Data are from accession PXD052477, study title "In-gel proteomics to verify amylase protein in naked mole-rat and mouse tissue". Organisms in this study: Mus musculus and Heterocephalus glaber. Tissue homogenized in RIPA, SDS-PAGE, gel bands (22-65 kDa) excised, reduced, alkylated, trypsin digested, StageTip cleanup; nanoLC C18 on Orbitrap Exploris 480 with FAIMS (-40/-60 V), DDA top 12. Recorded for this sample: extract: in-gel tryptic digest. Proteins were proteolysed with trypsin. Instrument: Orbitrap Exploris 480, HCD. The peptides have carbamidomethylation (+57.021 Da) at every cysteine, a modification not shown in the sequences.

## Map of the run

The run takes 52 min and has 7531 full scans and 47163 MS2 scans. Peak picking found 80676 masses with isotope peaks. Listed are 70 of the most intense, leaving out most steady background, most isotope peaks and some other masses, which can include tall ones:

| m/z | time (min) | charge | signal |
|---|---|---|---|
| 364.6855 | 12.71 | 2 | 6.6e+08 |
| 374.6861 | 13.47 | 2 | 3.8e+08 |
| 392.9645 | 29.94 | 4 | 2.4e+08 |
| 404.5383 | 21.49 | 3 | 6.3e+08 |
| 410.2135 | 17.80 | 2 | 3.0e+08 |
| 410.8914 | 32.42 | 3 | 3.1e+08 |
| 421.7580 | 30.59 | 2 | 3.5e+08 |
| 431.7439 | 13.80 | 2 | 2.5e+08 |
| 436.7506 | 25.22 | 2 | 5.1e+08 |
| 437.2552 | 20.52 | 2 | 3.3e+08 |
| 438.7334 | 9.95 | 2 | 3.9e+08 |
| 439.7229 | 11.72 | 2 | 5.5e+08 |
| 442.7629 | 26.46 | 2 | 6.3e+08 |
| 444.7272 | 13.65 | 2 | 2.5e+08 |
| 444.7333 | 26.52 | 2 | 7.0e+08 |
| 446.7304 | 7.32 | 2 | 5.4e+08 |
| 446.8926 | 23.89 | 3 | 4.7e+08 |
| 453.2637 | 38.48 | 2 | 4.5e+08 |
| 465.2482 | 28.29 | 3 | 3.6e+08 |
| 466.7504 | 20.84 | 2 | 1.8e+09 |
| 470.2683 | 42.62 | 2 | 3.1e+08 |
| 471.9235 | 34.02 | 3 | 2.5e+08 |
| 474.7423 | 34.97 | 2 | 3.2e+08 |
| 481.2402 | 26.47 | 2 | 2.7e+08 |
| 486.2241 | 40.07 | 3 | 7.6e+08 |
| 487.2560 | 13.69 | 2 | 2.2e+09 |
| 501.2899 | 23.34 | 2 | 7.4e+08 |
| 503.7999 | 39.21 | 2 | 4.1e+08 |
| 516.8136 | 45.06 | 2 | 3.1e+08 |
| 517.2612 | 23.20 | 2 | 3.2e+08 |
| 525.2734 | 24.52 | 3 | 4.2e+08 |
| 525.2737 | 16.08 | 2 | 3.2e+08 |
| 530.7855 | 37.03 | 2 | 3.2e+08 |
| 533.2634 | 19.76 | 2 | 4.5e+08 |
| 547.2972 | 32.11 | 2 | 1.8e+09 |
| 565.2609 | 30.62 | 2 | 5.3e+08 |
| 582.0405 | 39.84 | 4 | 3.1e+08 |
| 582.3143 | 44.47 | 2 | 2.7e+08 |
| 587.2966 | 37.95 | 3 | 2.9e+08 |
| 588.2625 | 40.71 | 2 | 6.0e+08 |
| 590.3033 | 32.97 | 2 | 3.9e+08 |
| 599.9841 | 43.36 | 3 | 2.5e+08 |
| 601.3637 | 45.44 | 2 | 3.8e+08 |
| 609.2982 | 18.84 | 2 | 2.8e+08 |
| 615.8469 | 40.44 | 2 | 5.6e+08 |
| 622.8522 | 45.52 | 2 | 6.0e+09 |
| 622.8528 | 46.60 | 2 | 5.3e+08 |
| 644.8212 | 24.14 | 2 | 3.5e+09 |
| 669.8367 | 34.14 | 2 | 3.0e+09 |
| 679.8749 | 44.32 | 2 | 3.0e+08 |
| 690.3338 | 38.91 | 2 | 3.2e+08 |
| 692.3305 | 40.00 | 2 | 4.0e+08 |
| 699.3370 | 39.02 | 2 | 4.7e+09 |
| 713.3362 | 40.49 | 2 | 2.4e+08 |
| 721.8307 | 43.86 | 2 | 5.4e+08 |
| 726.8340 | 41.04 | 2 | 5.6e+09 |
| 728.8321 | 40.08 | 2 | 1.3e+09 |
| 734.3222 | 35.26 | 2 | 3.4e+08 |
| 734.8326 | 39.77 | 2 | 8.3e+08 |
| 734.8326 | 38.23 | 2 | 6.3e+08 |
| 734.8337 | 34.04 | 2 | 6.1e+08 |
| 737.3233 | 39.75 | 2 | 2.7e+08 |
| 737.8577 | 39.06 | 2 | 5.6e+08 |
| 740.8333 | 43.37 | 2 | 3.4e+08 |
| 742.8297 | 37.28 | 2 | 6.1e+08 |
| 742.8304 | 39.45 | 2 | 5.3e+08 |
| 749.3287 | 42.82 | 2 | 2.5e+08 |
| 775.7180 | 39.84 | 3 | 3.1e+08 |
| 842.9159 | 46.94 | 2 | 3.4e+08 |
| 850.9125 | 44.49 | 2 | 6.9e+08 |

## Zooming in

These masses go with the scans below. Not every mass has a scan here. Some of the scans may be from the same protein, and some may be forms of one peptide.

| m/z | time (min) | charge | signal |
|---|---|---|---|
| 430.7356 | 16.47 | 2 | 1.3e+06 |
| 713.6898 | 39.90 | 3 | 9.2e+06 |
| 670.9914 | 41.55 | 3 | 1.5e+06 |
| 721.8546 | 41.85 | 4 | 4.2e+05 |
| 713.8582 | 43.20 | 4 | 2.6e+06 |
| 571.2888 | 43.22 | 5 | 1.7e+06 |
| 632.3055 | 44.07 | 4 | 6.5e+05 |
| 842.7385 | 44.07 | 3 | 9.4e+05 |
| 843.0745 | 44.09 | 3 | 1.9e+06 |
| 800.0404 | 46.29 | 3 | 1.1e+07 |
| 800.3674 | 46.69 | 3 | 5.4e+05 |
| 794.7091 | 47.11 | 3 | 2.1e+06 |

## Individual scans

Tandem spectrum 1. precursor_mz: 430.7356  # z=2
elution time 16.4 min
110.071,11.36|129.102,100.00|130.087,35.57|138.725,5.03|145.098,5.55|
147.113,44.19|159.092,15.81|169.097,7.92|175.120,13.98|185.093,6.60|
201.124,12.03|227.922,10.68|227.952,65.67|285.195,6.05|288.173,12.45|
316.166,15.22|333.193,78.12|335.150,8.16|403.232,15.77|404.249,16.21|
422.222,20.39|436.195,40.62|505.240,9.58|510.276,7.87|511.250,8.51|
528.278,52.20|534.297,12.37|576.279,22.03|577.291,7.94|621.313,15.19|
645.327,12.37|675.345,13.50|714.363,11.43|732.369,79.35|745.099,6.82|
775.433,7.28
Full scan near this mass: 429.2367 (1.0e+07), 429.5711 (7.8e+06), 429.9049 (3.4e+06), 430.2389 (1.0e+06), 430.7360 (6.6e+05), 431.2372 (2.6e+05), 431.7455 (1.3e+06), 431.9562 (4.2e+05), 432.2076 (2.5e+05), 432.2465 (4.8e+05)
Marked peaks:
m/z 147.113: y1
m/z 333.193: y2
m/z 505.240: y4
m/z 576.279: y5
m/z 675.345: y6
m/z 732.369: y7
m/z 285.195: b3
m/z 528.278: b6
m/z 714.363: b7
m/z 129.102: y1-H2O
m/z 130.087: y1-NH3
m/z 316.166: y2-NH3
m/z 169.097: b2-NH3
m/z 511.250: b6-NH3
m/z 422.222: precursor-NH3++
m/z 159.092: immonium W
Leading candidate: KGVAGDWK
Estimated probability: 99%

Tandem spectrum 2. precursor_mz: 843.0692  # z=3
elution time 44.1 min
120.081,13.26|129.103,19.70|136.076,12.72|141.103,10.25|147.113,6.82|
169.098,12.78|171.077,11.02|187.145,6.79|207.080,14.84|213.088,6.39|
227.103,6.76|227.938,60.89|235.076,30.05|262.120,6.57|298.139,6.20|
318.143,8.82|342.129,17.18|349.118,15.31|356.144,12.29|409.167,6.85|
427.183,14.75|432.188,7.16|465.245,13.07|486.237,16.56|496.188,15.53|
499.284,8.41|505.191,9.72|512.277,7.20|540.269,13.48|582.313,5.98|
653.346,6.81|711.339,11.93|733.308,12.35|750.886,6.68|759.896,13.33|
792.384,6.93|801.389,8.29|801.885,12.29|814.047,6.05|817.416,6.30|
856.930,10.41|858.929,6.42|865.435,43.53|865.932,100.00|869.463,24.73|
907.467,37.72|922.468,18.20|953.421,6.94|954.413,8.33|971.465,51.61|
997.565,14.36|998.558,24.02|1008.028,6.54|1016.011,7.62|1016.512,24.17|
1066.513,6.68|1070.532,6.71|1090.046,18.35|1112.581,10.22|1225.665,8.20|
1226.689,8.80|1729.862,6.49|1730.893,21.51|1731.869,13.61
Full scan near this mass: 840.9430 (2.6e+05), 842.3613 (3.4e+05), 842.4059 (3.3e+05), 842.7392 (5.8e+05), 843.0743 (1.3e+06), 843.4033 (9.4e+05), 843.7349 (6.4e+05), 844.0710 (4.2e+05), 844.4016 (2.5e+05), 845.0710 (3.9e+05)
Marked peaks:
m/z 147.113: y1
m/z 869.463: y7
m/z 997.565: y8
m/z 499.284: y8++
m/z 1112.581: y9
m/z 1225.665: y10
m/z 1729.862: y14
m/z 865.435: y14++
m/z 1016.011: y17++
m/z 235.076: b2
m/z 349.118: b3
m/z 496.188: b4
m/z 129.103: y1-H2O
m/z 750.886: y12-NH3++
m/z 856.930: y14-NH3++
m/z 171.077: b2-CH4SO
m/z 432.188: b4-CH4SO
m/z 207.080: a2
m/z 342.129: internal PDE
m/z 505.191: internal PDEY
m/z 733.308: internal PDEYLD
m/z 120.081: immonium F
m/z 136.076: immonium Y
m/z 865.932: y14++ 13C
m/z 1016.512: y17++ 13C
Leading candidate: M[Oxidation]SNFSTIPDEYLDKGFSFQRK as its M+1 isotope
Estimated probability: 90%

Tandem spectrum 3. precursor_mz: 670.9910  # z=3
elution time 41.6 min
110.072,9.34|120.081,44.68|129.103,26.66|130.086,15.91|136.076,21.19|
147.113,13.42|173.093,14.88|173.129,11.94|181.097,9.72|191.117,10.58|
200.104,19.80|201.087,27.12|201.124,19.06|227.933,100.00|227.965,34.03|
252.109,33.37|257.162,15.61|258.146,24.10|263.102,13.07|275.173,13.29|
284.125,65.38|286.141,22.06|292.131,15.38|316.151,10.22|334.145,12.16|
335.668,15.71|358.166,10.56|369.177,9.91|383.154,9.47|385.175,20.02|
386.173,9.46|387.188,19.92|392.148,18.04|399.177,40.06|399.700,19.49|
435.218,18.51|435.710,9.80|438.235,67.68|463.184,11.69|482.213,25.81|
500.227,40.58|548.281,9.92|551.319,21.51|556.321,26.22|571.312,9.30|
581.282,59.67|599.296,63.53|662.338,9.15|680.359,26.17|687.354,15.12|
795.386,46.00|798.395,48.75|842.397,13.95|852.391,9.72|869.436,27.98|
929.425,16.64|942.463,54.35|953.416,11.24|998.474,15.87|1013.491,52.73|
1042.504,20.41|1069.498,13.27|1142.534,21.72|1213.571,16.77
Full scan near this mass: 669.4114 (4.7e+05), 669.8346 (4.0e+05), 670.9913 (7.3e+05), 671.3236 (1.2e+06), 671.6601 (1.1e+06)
Marked peaks:
m/z 147.113: y1
m/z 275.173: y2
m/z 438.235: y3
m/z 551.319: y4
m/z 680.359: y5
m/z 795.386: y6
m/z 942.463: y7
m/z 1013.491: y8
m/z 1142.534: y9
m/z 1213.571: y10
m/z 252.109: b2
m/z 399.177: b3
m/z 500.227: b4
m/z 599.296: b5
m/z 335.668: b6++
m/z 798.395: b7
m/z 399.700: b7++
m/z 869.436: b8
m/z 435.218: b8++
m/z 998.474: b9
m/z 1069.498: b10
m/z 129.103: y1-H2O
m/z 130.086: y1-NH3
m/z 257.162: y2-H2O
m/z 258.146: y2-NH3
m/z 662.338: y5-H2O
m/z 482.213: b4-H2O
m/z 581.282: b5-H2O
m/z 852.391: b8-NH3
m/z 173.093: internal AE-CO
m/z 173.129: internal TV-CO
m/z 200.104: internal AQ
m/z 201.087: internal AE
m/z 201.124: internal TV
m/z 263.102: internal FD
m/z 292.131: internal YQ
m/z 392.148: internal FDE
m/z 463.184: internal EAFD
m/z 110.072: immonium H
m/z 120.081: immonium F
m/z 136.076: immonium Y
Leading candidate: NHFTVAQAEAFDEIYQK
Estimated probability: 99%

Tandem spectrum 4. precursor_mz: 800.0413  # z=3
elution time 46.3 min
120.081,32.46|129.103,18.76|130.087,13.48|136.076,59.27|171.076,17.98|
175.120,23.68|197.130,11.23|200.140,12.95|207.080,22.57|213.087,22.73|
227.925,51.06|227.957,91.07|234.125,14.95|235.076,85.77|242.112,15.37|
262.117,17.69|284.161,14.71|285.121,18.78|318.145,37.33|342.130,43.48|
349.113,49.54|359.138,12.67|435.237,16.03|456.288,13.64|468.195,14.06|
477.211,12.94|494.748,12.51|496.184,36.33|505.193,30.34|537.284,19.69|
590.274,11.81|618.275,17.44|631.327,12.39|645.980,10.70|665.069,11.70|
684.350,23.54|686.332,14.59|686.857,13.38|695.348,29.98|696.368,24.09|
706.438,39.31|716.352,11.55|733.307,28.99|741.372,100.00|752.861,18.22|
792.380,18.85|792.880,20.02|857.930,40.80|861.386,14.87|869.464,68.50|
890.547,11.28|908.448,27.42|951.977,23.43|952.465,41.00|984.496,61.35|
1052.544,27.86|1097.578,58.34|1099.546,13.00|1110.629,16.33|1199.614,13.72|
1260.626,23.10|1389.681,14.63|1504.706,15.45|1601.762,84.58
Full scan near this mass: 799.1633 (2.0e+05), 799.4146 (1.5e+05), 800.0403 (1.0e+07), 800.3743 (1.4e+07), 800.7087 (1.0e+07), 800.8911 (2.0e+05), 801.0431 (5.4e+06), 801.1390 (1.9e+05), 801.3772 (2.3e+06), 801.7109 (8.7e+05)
Marked peaks:
m/z 175.120: y1
m/z 537.284: y4
m/z 684.350: y5
m/z 741.372: y6
m/z 869.464: y7
m/z 435.237: y7++
m/z 984.496: y8
m/z 1097.578: y9
m/z 1260.626: y10
m/z 1389.681: y11
m/z 695.348: y11++
m/z 1504.706: y12
m/z 752.861: y12++
m/z 1601.762: y13
m/z 857.930: y14++
m/z 908.448: y15++
m/z 951.977: y16++
m/z 235.076: b2
m/z 349.113: b3
m/z 496.184: b4
m/z 686.332: y11-H2O++
m/z 792.380: y13-H2O++
m/z 792.880: y13-NH3++
m/z 171.076: b2-CH4SO
m/z 285.121: b3-CH4SO
m/z 207.080: a2
m/z 468.195: a4
m/z 213.087: internal PD
m/z 234.125: internal NF-CO
m/z 262.117: internal NF
m/z 342.130: internal PDE
m/z 505.193: internal PDEY
m/z 733.307: internal PDEYLD
m/z 120.081: immonium F
m/z 136.076: immonium Y
Leading candidate: M[Oxidation]SNFSTIPDEYLDKGFSFQR
Estimated probability: 99%

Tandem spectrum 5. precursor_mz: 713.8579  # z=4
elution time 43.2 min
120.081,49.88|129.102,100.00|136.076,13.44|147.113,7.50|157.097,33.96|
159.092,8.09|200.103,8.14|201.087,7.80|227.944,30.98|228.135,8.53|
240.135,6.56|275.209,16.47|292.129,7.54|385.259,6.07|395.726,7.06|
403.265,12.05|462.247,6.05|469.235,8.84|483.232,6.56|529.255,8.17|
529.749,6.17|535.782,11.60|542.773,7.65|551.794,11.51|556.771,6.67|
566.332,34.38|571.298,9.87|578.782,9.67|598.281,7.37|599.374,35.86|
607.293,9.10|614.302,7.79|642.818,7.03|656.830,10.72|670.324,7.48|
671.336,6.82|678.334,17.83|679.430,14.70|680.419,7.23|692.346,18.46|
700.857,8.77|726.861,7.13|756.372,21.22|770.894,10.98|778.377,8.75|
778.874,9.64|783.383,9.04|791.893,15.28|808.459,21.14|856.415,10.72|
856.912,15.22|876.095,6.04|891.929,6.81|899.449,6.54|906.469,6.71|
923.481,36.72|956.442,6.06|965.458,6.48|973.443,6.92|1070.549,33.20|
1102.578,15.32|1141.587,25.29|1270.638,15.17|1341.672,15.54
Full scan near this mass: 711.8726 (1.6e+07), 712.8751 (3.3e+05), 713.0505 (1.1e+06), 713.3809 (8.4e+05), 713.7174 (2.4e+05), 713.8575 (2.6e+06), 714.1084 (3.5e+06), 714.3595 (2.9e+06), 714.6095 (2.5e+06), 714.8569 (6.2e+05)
Marked peaks:
m/z 147.113: y1
m/z 275.209: y2
m/z 403.265: y3
m/z 566.332: y4
m/z 808.459: y6
m/z 923.481: y7
m/z 462.247: y7++
m/z 1070.549: y8
m/z 535.782: y8++
m/z 1141.587: y9
m/z 571.298: y9++
m/z 1270.638: y10
m/z 1341.672: y11
m/z 671.336: y11++
m/z 770.894: y13++
m/z 899.449: y23+++
m/z 157.097: b2
m/z 228.135: b3
m/z 965.458: b9
m/z 483.232: b9++
m/z 556.771: b10++
m/z 607.293: b11++
m/z 656.830: b12++
m/z 692.346: b13++
m/z 756.372: b14++
m/z 791.893: b15++
m/z 856.415: b16++
m/z 891.929: b17++
m/z 385.259: y3-H2O
m/z 395.726: y6-H2O++
m/z 906.469: y7-NH3
m/z 726.861: y12-NH3++
m/z 598.281: b11-H2O++
m/z 783.383: b15-NH3++
m/z 129.102: a2
m/z 200.103: internal AQ
m/z 201.087: internal AE
m/z 292.129: internal YQ
m/z 120.081: immonium F
m/z 136.076: immonium Y
m/z 159.092: immonium W
m/z 856.912: b16++ 13C
Leading candidate: GVAGDWKNHFTVAQAEAFDEIYQKK
Estimated probability: 99%

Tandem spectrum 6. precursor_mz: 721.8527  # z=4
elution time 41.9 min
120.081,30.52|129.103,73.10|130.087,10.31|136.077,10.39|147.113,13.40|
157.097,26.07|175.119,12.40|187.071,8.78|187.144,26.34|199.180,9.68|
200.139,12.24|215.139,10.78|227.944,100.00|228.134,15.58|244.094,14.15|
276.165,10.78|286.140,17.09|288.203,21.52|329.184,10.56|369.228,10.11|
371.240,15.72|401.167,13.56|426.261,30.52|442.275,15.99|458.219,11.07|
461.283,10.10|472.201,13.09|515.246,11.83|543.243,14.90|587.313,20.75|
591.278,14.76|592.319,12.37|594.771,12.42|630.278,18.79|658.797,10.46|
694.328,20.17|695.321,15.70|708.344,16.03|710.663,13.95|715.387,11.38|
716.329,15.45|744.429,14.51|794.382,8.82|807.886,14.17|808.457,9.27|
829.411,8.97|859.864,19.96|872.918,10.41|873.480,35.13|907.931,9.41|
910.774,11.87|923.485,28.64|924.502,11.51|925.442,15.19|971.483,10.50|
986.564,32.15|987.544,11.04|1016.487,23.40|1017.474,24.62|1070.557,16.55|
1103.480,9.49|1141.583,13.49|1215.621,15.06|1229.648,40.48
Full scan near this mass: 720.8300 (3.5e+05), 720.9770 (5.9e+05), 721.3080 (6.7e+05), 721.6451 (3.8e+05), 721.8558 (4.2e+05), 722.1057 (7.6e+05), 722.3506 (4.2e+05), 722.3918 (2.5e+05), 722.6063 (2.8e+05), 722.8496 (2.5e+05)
Marked peaks:
m/z 147.113: y1
m/z 808.457: y6
m/z 923.485: y7
m/z 1070.557: y8
m/z 1141.583: y9
m/z 157.097: b2
m/z 228.134: b3
m/z 708.344: b13++
m/z 515.246: b14+++
m/z 807.886: b15++
m/z 907.931: b17++
m/z 1103.480: b20++
m/z 130.087: y1-NH3
m/z 129.103: a2
m/z 200.139: a3
m/z 244.094: internal AGD
m/z 120.081: immonium F
m/z 136.077: immonium Y
Leading candidate: GVAGDW[Dioxidation]KNHFTVAQAEAFDEIYQKK
Estimated probability: 35%
Other contenders: something unlisted (65%)

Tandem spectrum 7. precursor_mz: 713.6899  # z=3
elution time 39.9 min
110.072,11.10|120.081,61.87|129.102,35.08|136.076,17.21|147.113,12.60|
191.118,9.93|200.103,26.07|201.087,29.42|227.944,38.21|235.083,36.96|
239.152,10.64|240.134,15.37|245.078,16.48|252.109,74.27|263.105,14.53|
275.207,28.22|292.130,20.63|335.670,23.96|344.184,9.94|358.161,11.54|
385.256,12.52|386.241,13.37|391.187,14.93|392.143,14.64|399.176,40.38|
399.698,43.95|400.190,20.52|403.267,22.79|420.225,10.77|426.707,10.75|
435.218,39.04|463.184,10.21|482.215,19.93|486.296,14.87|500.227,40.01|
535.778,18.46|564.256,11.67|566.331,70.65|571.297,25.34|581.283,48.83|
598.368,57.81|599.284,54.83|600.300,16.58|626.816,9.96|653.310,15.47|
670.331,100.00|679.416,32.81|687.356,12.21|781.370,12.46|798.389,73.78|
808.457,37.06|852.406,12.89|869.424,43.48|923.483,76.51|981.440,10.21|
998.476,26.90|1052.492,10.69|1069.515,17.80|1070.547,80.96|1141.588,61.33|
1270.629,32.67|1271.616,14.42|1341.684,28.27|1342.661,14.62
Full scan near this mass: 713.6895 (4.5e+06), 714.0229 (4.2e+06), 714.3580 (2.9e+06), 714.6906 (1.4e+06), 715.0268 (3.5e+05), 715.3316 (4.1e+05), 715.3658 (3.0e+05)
Against scan 3, the neutral mass is about 128.10 Da heavier. Recurring here: scan 3's b6++, b7, b7++, b8, b8++, b9, b10 and y1. Moved by the same mass: scan 3's y2 to 403.267 (y3 here), y3 to 566.331 (y4 here), y4 to 679.416 (y5 here), y5 to 808.457 (y6 here), y6 to 923.483 (y7 here).
Marked peaks:
m/z 147.113: y1
m/z 275.207: y2
m/z 403.267: y3
m/z 566.331: y4
m/z 679.416: y5
m/z 808.457: y6
m/z 923.483: y7
m/z 1070.547: y8
m/z 535.778: y8++
m/z 1141.588: y9
m/z 571.297: y9++
m/z 1270.629: y10
m/z 1341.684: y11
m/z 252.109: b2
m/z 399.176: b3
m/z 500.227: b4
m/z 599.284: b5
m/z 670.331: b6
m/z 335.670: b6++
m/z 798.389: b7
m/z 399.698: b7++
m/z 869.424: b8
m/z 435.218: b8++
m/z 998.476: b9
m/z 1069.515: b10
m/z 129.102: y1-H2O
m/z 385.256: y3-H2O
m/z 386.241: y3-NH3
m/z 626.816: y10-H2O++
m/z 235.083: b2-NH3
m/z 482.215: b4-H2O
m/z 581.283: b5-H2O
m/z 653.310: b6-NH3
m/z 781.370: b7-NH3
m/z 391.187: b7-NH3++
m/z 852.406: b8-NH3
m/z 426.707: b8-NH3++
m/z 981.440: b9-NH3
m/z 1052.492: b10-NH3
m/z 200.103: internal AQ
m/z 201.087: internal AE
m/z 245.078: internal DE
m/z 292.130: internal YQ
m/z 358.161: internal DEI
m/z 392.143: internal FDE
m/z 420.225: internal YQK
m/z 463.184: internal EAFD
m/z 110.072: immonium H
m/z 120.081: immonium F
m/z 136.076: immonium Y
Leading candidate: NHFTVAQAEAFDEIYQKK
Estimated probability: 99%

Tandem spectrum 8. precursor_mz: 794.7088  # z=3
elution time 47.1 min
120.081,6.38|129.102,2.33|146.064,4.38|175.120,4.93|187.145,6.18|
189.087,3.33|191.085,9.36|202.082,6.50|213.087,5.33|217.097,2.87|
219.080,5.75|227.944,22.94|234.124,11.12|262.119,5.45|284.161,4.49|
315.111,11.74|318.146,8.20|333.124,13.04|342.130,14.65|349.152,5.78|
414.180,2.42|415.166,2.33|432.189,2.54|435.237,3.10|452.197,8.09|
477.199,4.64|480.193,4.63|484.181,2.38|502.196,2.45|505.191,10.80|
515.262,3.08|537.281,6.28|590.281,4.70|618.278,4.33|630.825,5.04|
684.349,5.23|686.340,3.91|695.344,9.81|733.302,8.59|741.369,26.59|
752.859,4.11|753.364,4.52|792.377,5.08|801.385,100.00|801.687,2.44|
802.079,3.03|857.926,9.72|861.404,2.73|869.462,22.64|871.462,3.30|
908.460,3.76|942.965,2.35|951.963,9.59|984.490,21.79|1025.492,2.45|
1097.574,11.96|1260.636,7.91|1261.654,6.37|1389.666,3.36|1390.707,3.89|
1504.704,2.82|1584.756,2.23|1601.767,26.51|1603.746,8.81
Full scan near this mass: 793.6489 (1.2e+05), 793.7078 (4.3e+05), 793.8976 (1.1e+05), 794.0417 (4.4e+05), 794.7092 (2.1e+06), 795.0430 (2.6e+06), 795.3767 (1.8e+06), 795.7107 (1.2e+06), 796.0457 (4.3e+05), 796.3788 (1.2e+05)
Against scan 4, the neutral mass is about 16.00 Da lighter. The peaks in common include that scan's y11, y11++, y12, y12++, y13, y14++, y15++ and y16++. Moved by the same mass: scan 4's b2 to 219.080, b3 to 333.124, b4 to 480.193.
Marked peaks:
m/z 175.120: y1
m/z 537.281: y4
m/z 684.349: y5
m/z 741.369: y6
m/z 869.462: y7
m/z 435.237: y7++
m/z 984.490: y8
m/z 1097.574: y9
m/z 1260.636: y10
m/z 630.825: y10++
m/z 1389.666: y11
m/z 695.344: y11++
m/z 1504.704: y12
m/z 752.859: y12++
m/z 1601.767: y13
m/z 801.385: y13++
m/z 857.926: y14++
m/z 908.460: y15++
m/z 951.963: y16++
m/z 1025.492: y17++
m/z 219.080: b2
m/z 333.124: b3
m/z 480.193: b4
m/z 686.340: y11-H2O++
m/z 1584.756: y13-NH3
m/z 792.377: y13-H2O++
m/z 942.965: y16-H2O++
m/z 315.111: b3-H2O
m/z 191.085: a2
m/z 452.197: a4
m/z 189.087: internal ST
m/z 202.082: internal SN
m/z 213.087: internal PD
m/z 234.124: internal NF-CO
m/z 262.119: internal NF
m/z 342.130: internal PDE
m/z 349.152: internal SNF
m/z 505.191: internal PDEY
m/z 618.278: internal PDEYL
m/z 733.302: internal PDEYLD
m/z 120.081: immonium F
m/z 753.364: y12++ 13C
Leading candidate: MSNFSTIPDEYLDKGFSFQR
Estimated probability: 99%

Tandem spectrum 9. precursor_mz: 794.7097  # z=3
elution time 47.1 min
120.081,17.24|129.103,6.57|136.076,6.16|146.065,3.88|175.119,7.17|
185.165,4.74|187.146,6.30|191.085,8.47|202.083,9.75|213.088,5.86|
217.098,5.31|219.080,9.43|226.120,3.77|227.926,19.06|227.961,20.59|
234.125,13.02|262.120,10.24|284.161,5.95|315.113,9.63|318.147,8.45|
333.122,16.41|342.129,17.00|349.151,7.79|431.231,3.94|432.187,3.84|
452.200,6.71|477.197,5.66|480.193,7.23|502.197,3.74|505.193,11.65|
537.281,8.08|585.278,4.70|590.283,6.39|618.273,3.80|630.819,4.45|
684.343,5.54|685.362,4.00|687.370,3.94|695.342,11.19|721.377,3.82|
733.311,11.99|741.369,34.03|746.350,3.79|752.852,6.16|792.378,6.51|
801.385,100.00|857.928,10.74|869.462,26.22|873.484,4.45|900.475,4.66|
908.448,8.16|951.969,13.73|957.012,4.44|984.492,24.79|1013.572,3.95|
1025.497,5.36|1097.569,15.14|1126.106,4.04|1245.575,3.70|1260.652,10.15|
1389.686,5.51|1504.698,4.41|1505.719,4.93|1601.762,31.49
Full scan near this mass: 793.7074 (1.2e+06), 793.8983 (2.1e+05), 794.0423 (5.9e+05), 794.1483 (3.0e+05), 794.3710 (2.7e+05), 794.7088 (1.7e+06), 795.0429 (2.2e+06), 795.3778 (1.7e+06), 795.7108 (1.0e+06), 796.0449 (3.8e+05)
The same precursor as scan 8 and at about the same time. Shared peaks include that scan's y12, y12++, y13, y13++, y14++, y15++, y16++ and y17++.
Marked peaks:
m/z 175.119: y1
m/z 537.281: y4
m/z 684.343: y5
m/z 741.369: y6
m/z 869.462: y7
m/z 984.492: y8
m/z 1097.569: y9
m/z 1260.652: y10
m/z 630.819: y10++
m/z 1389.686: y11
m/z 695.342: y11++
m/z 1504.698: y12
m/z 752.852: y12++
m/z 1601.762: y13
m/z 801.385: y13++
m/z 857.928: y14++
m/z 908.448: y15++
m/z 951.969: y16++
m/z 1025.497: y17++
m/z 219.080: b2
m/z 333.122: b3
m/z 480.193: b4
m/z 792.378: y13-H2O++
m/z 315.113: b3-H2O
m/z 191.085: a2
m/z 452.200: a4
m/z 202.083: internal SN
m/z 213.088: internal PD
m/z 234.125: internal NF-CO
m/z 262.120: internal NF
m/z 342.129: internal PDE
m/z 349.151: internal SNF
m/z 505.193: internal PDEY
m/z 618.273: internal PDEYL
m/z 120.081: immonium F
m/z 136.076: immonium Y
Leading candidate: MSNFSTIPDEYLDKGFSFQR
Estimated probability: 99%

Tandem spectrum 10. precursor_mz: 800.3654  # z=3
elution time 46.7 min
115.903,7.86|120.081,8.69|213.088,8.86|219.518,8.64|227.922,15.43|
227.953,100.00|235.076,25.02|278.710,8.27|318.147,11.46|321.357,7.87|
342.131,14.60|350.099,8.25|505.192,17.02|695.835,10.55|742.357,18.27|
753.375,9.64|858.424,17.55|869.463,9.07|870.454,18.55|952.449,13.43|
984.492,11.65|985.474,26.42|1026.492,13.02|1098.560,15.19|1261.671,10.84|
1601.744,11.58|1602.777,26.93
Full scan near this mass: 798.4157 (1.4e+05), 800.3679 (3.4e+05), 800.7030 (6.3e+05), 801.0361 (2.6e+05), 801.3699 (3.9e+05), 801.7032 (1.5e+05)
Compared with scan 4, the neutral mass is about 0.97 Da heavier. Recurring here: that scan's b2. Shifted by that mass, divided by the ion's charge: that scan's y6 to 742.357, y7 to 870.454, y8 to 985.474, y9 to 1098.560, y11++ to 695.835.
Marked peaks:
m/z 742.357: y6
m/z 870.454: y7
m/z 985.474: y8
m/z 1098.560: y9
m/z 695.835: y11++
m/z 858.424: y14++
m/z 952.449: y16++
m/z 235.076: b2
m/z 342.131: internal PDE
m/z 505.192: internal PDEY
m/z 120.081: immonium F
Leading candidate: M[Oxidation]SNFSTIPDEYLDKGFSFQ[Deamidated]R
Estimated probability: 80%
Other contenders: something unlisted (20%)

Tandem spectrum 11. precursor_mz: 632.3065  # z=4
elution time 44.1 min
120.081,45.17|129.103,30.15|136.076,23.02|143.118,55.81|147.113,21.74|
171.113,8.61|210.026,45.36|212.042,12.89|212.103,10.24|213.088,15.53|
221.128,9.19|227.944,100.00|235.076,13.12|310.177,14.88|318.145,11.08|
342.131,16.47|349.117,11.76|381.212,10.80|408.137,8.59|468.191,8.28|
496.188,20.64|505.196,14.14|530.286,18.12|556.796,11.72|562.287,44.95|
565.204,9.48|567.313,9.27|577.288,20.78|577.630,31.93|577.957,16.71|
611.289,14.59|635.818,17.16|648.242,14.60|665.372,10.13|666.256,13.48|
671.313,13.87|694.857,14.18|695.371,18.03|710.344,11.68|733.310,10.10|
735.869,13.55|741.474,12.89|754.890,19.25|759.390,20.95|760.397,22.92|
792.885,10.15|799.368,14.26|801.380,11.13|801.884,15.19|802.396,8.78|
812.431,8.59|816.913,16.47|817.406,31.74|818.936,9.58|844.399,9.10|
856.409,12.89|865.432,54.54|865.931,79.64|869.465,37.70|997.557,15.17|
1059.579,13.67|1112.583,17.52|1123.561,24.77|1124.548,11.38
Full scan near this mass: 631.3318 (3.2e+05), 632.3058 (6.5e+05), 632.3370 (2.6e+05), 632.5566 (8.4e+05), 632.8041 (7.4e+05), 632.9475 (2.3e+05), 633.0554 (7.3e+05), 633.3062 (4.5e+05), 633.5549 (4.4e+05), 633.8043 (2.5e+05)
Against scan 4, this peptide measures about 128.09 Da heavier. Shared peaks include scan 4's b2, b3 and b4. Moved by the same mass: scan 4's y4 to 665.372 (y5 here), y5 to 812.431 (y6 here), y6 to 869.465 (y7 here), y7 to 997.557 (y8 here), y8 to 1112.583 (y9 here).
Marked peaks:
m/z 147.113: y1
m/z 665.372: y5
m/z 812.431: y6
m/z 869.465: y7
m/z 997.557: y8
m/z 1112.583: y9
m/z 556.796: y9++
m/z 759.390: y12++
m/z 816.913: y13++
m/z 865.432: y14++
m/z 577.288: y14+++
m/z 235.076: b2
m/z 349.117: b3
m/z 496.188: b4
m/z 129.103: y1-H2O
m/z 565.204: b5-H2O
m/z 666.256: b6-H2O
m/z 468.191: a4
m/z 342.131: internal PDE
m/z 408.137: internal DEY
m/z 505.196: internal PDEY
m/z 120.081: immonium F
m/z 136.076: immonium Y
m/z 865.931: y14++ 13C
Leading candidate: M[Oxidation]SNFSTIPDEYLDKGFSFQRK
Estimated probability: 99%

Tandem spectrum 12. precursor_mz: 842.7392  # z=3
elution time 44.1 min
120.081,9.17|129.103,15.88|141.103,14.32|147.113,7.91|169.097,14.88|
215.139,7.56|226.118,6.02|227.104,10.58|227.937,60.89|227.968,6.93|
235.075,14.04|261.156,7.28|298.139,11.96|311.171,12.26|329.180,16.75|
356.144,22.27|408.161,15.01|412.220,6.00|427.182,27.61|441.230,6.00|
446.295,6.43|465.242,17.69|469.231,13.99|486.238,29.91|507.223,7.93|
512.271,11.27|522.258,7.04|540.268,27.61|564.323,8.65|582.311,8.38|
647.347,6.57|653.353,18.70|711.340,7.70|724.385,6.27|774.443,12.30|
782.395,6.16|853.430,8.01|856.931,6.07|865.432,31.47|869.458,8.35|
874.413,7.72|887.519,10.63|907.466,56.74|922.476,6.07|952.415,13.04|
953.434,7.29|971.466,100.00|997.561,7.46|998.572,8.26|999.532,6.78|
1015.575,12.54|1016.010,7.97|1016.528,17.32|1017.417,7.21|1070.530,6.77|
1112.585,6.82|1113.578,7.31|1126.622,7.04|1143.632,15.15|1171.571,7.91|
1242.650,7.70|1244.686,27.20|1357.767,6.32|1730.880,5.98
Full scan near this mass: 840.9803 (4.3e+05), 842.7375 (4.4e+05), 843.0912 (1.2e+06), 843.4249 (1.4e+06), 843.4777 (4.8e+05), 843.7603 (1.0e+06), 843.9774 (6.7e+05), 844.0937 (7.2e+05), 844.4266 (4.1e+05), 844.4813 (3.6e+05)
The same neutral mass as scan 11, at another charge and at about the same time. Shared peaks include that scan's b2, y1, y7, y8, y9 and y14++.
Marked peaks:
m/z 147.113: y1
m/z 869.458: y7
m/z 997.561: y8
m/z 1112.585: y9
m/z 865.432: y14++
m/z 1016.010: y17++
m/z 235.075: b2
m/z 129.103: y1-H2O
m/z 120.081: immonium F
m/z 998.572: y8 13C
m/z 1113.578: y9 13C
Leading candidate: M[Oxidation]SNFSTIPDEYLDKGFSFQRK
Estimated probability: 90%
Another precursor seems to contribute: APEEILAEKNFNTVPYM[Oxidation]VGFNK (3+), giving b2 169.097, y2 261.156, b3 298.139, b4 427.182, b5 540.268, b6 653.353, b7 724.385, b8 853.430, y7 874.413, y8 971.466, y9 1070.530

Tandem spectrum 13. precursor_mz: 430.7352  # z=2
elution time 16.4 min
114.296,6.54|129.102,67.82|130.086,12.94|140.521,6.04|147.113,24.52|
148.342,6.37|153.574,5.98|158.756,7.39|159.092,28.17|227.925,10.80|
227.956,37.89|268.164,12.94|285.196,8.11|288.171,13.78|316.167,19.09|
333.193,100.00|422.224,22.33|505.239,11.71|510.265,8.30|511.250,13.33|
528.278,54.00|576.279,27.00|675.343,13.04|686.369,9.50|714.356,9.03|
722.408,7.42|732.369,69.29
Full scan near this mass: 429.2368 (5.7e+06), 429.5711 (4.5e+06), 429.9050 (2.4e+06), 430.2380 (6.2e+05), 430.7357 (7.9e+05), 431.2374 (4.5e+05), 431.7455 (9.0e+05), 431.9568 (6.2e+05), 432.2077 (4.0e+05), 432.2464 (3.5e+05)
The same precursor as scan 1 and at about the same time. Shared peaks include scan 1's b6, b7, y1, y2, y4, y5, y6 and y7.
Marked peaks:
m/z 147.113: y1
m/z 333.193: y2
m/z 505.239: y4
m/z 576.279: y5
m/z 675.343: y6
m/z 732.369: y7
m/z 285.196: b3
m/z 528.278: b6
m/z 714.356: b7
m/z 129.102: y1-H2O
m/z 130.086: y1-NH3
m/z 316.167: y2-NH3
m/z 268.164: b3-NH3
m/z 510.265: b6-H2O
m/z 511.250: b6-NH3
m/z 422.224: precursor-NH3++
m/z 159.092: immonium W
Leading candidate: KGVAGDWK
Estimated probability: 99%

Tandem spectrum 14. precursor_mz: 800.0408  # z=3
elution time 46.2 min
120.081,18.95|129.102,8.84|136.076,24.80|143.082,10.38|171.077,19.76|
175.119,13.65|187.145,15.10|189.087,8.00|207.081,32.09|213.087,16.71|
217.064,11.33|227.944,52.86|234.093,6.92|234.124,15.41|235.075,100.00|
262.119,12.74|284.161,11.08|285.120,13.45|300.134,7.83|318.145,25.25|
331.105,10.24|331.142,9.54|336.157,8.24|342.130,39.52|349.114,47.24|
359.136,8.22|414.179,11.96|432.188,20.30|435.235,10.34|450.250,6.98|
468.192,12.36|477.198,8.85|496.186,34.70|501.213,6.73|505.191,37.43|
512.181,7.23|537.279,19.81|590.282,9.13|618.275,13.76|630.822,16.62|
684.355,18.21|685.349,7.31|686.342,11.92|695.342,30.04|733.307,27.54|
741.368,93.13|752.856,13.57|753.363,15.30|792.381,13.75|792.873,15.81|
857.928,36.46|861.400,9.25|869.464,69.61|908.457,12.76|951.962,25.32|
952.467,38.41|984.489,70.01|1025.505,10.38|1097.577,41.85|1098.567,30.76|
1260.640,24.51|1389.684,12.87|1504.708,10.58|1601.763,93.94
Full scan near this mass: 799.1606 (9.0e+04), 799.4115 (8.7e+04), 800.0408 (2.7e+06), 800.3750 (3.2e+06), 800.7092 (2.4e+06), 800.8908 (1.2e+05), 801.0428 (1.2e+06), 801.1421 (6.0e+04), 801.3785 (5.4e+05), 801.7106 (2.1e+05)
Same precursor as scan 4 and at about the same time. Shared peaks include that scan's y11, y11++, y12, y12++, y13, y14++, y15++ and y16++.
Marked peaks:
m/z 175.119: y1
m/z 450.250: y3
m/z 537.279: y4
m/z 741.368: y6
m/z 869.464: y7
m/z 435.235: y7++
m/z 984.489: y8
m/z 1097.577: y9
m/z 1260.640: y10
m/z 630.822: y10++
m/z 1389.684: y11
m/z 695.342: y11++
m/z 1504.708: y12
m/z 752.856: y12++
m/z 1601.763: y13
m/z 857.928: y14++
m/z 908.457: y15++
m/z 951.962: y16++
m/z 1025.505: y17++
m/z 235.075: b2
m/z 349.114: b3
m/z 496.186: b4
m/z 686.342: y11-H2O++
m/z 792.381: y13-H2O++
m/z 792.873: y13-NH3++
m/z 171.077: b2-CH4SO
m/z 217.064: b2-H2O
m/z 285.120: b3-CH4SO
m/z 331.105: b3-H2O
m/z 432.188: b4-CH4SO
m/z 207.081: a2
m/z 468.192: a4
m/z 189.087: internal ST
m/z 213.087: internal PD
m/z 234.124: internal NF-CO
m/z 262.119: internal NF
m/z 318.145: internal FST-H2O
m/z 336.157: internal FST
m/z 342.130: internal PDE
m/z 505.191: internal PDEY
m/z 618.275: internal PDEYL
m/z 733.307: internal PDEYLD
m/z 120.081: immonium F
m/z 136.076: immonium Y
m/z 753.363: y12++ 13C
m/z 952.467: y16++ 13C
Leading candidate: M[Oxidation]SNFSTIPDEYLDKGFSFQR
Estimated probability: 99%

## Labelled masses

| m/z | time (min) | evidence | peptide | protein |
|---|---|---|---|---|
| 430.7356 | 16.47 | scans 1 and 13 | KGVAGDWK | SULT2A1 |
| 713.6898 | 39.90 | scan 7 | NHFTVAQAEAFDEIYQKK | SULT2A1 |
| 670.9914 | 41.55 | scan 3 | NHFTVAQAEAFDEIYQK | SULT2A1 |
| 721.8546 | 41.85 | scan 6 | GVAGDW[Dioxidation]KNHFTVAQAEAFDEIYQKK (only a guess) | SULT2A1, if the peptide is right |
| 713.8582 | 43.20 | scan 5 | GVAGDWKNHFTVAQAEAFDEIYQKK | SULT2A1 |
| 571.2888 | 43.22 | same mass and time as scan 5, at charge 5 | GVAGDWKNHFTVAQAEAFDEIYQKK | SULT2A1 |
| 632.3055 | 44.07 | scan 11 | M[Oxidation]SNFSTIPDEYLDKGFSFQRK | SULT2A1 |
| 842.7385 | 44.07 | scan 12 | M[Oxidation]SNFSTIPDEYLDKGFSFQRK | SULT2A1 |
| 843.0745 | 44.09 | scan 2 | M[Oxidation]SNFSTIPDEYLDKGFSFQRK as its M+1 isotope | SULT2A1 |
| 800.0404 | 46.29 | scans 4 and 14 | M[Oxidation]SNFSTIPDEYLDKGFSFQR | SULT2A1 |
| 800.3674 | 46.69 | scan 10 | M[Oxidation]SNFSTIPDEYLDKGFSFQ[Deamidated]R (uncertain) | SULT2A1, if the peptide is right |
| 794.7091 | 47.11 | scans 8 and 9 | MSNFSTIPDEYLDKGFSFQR | SULT2A1 |

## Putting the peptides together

- Scans 1, 2, 3, 4, 5, 7, 8, 9, 11, 12, 13 and 14: 6 peptides of Sulfotransferase (SULT2A1, G5AV23, Heterocephalus glaber). These scans cover residues 228-273 of its 285 residues. Scans 6 and 10 may belong here too.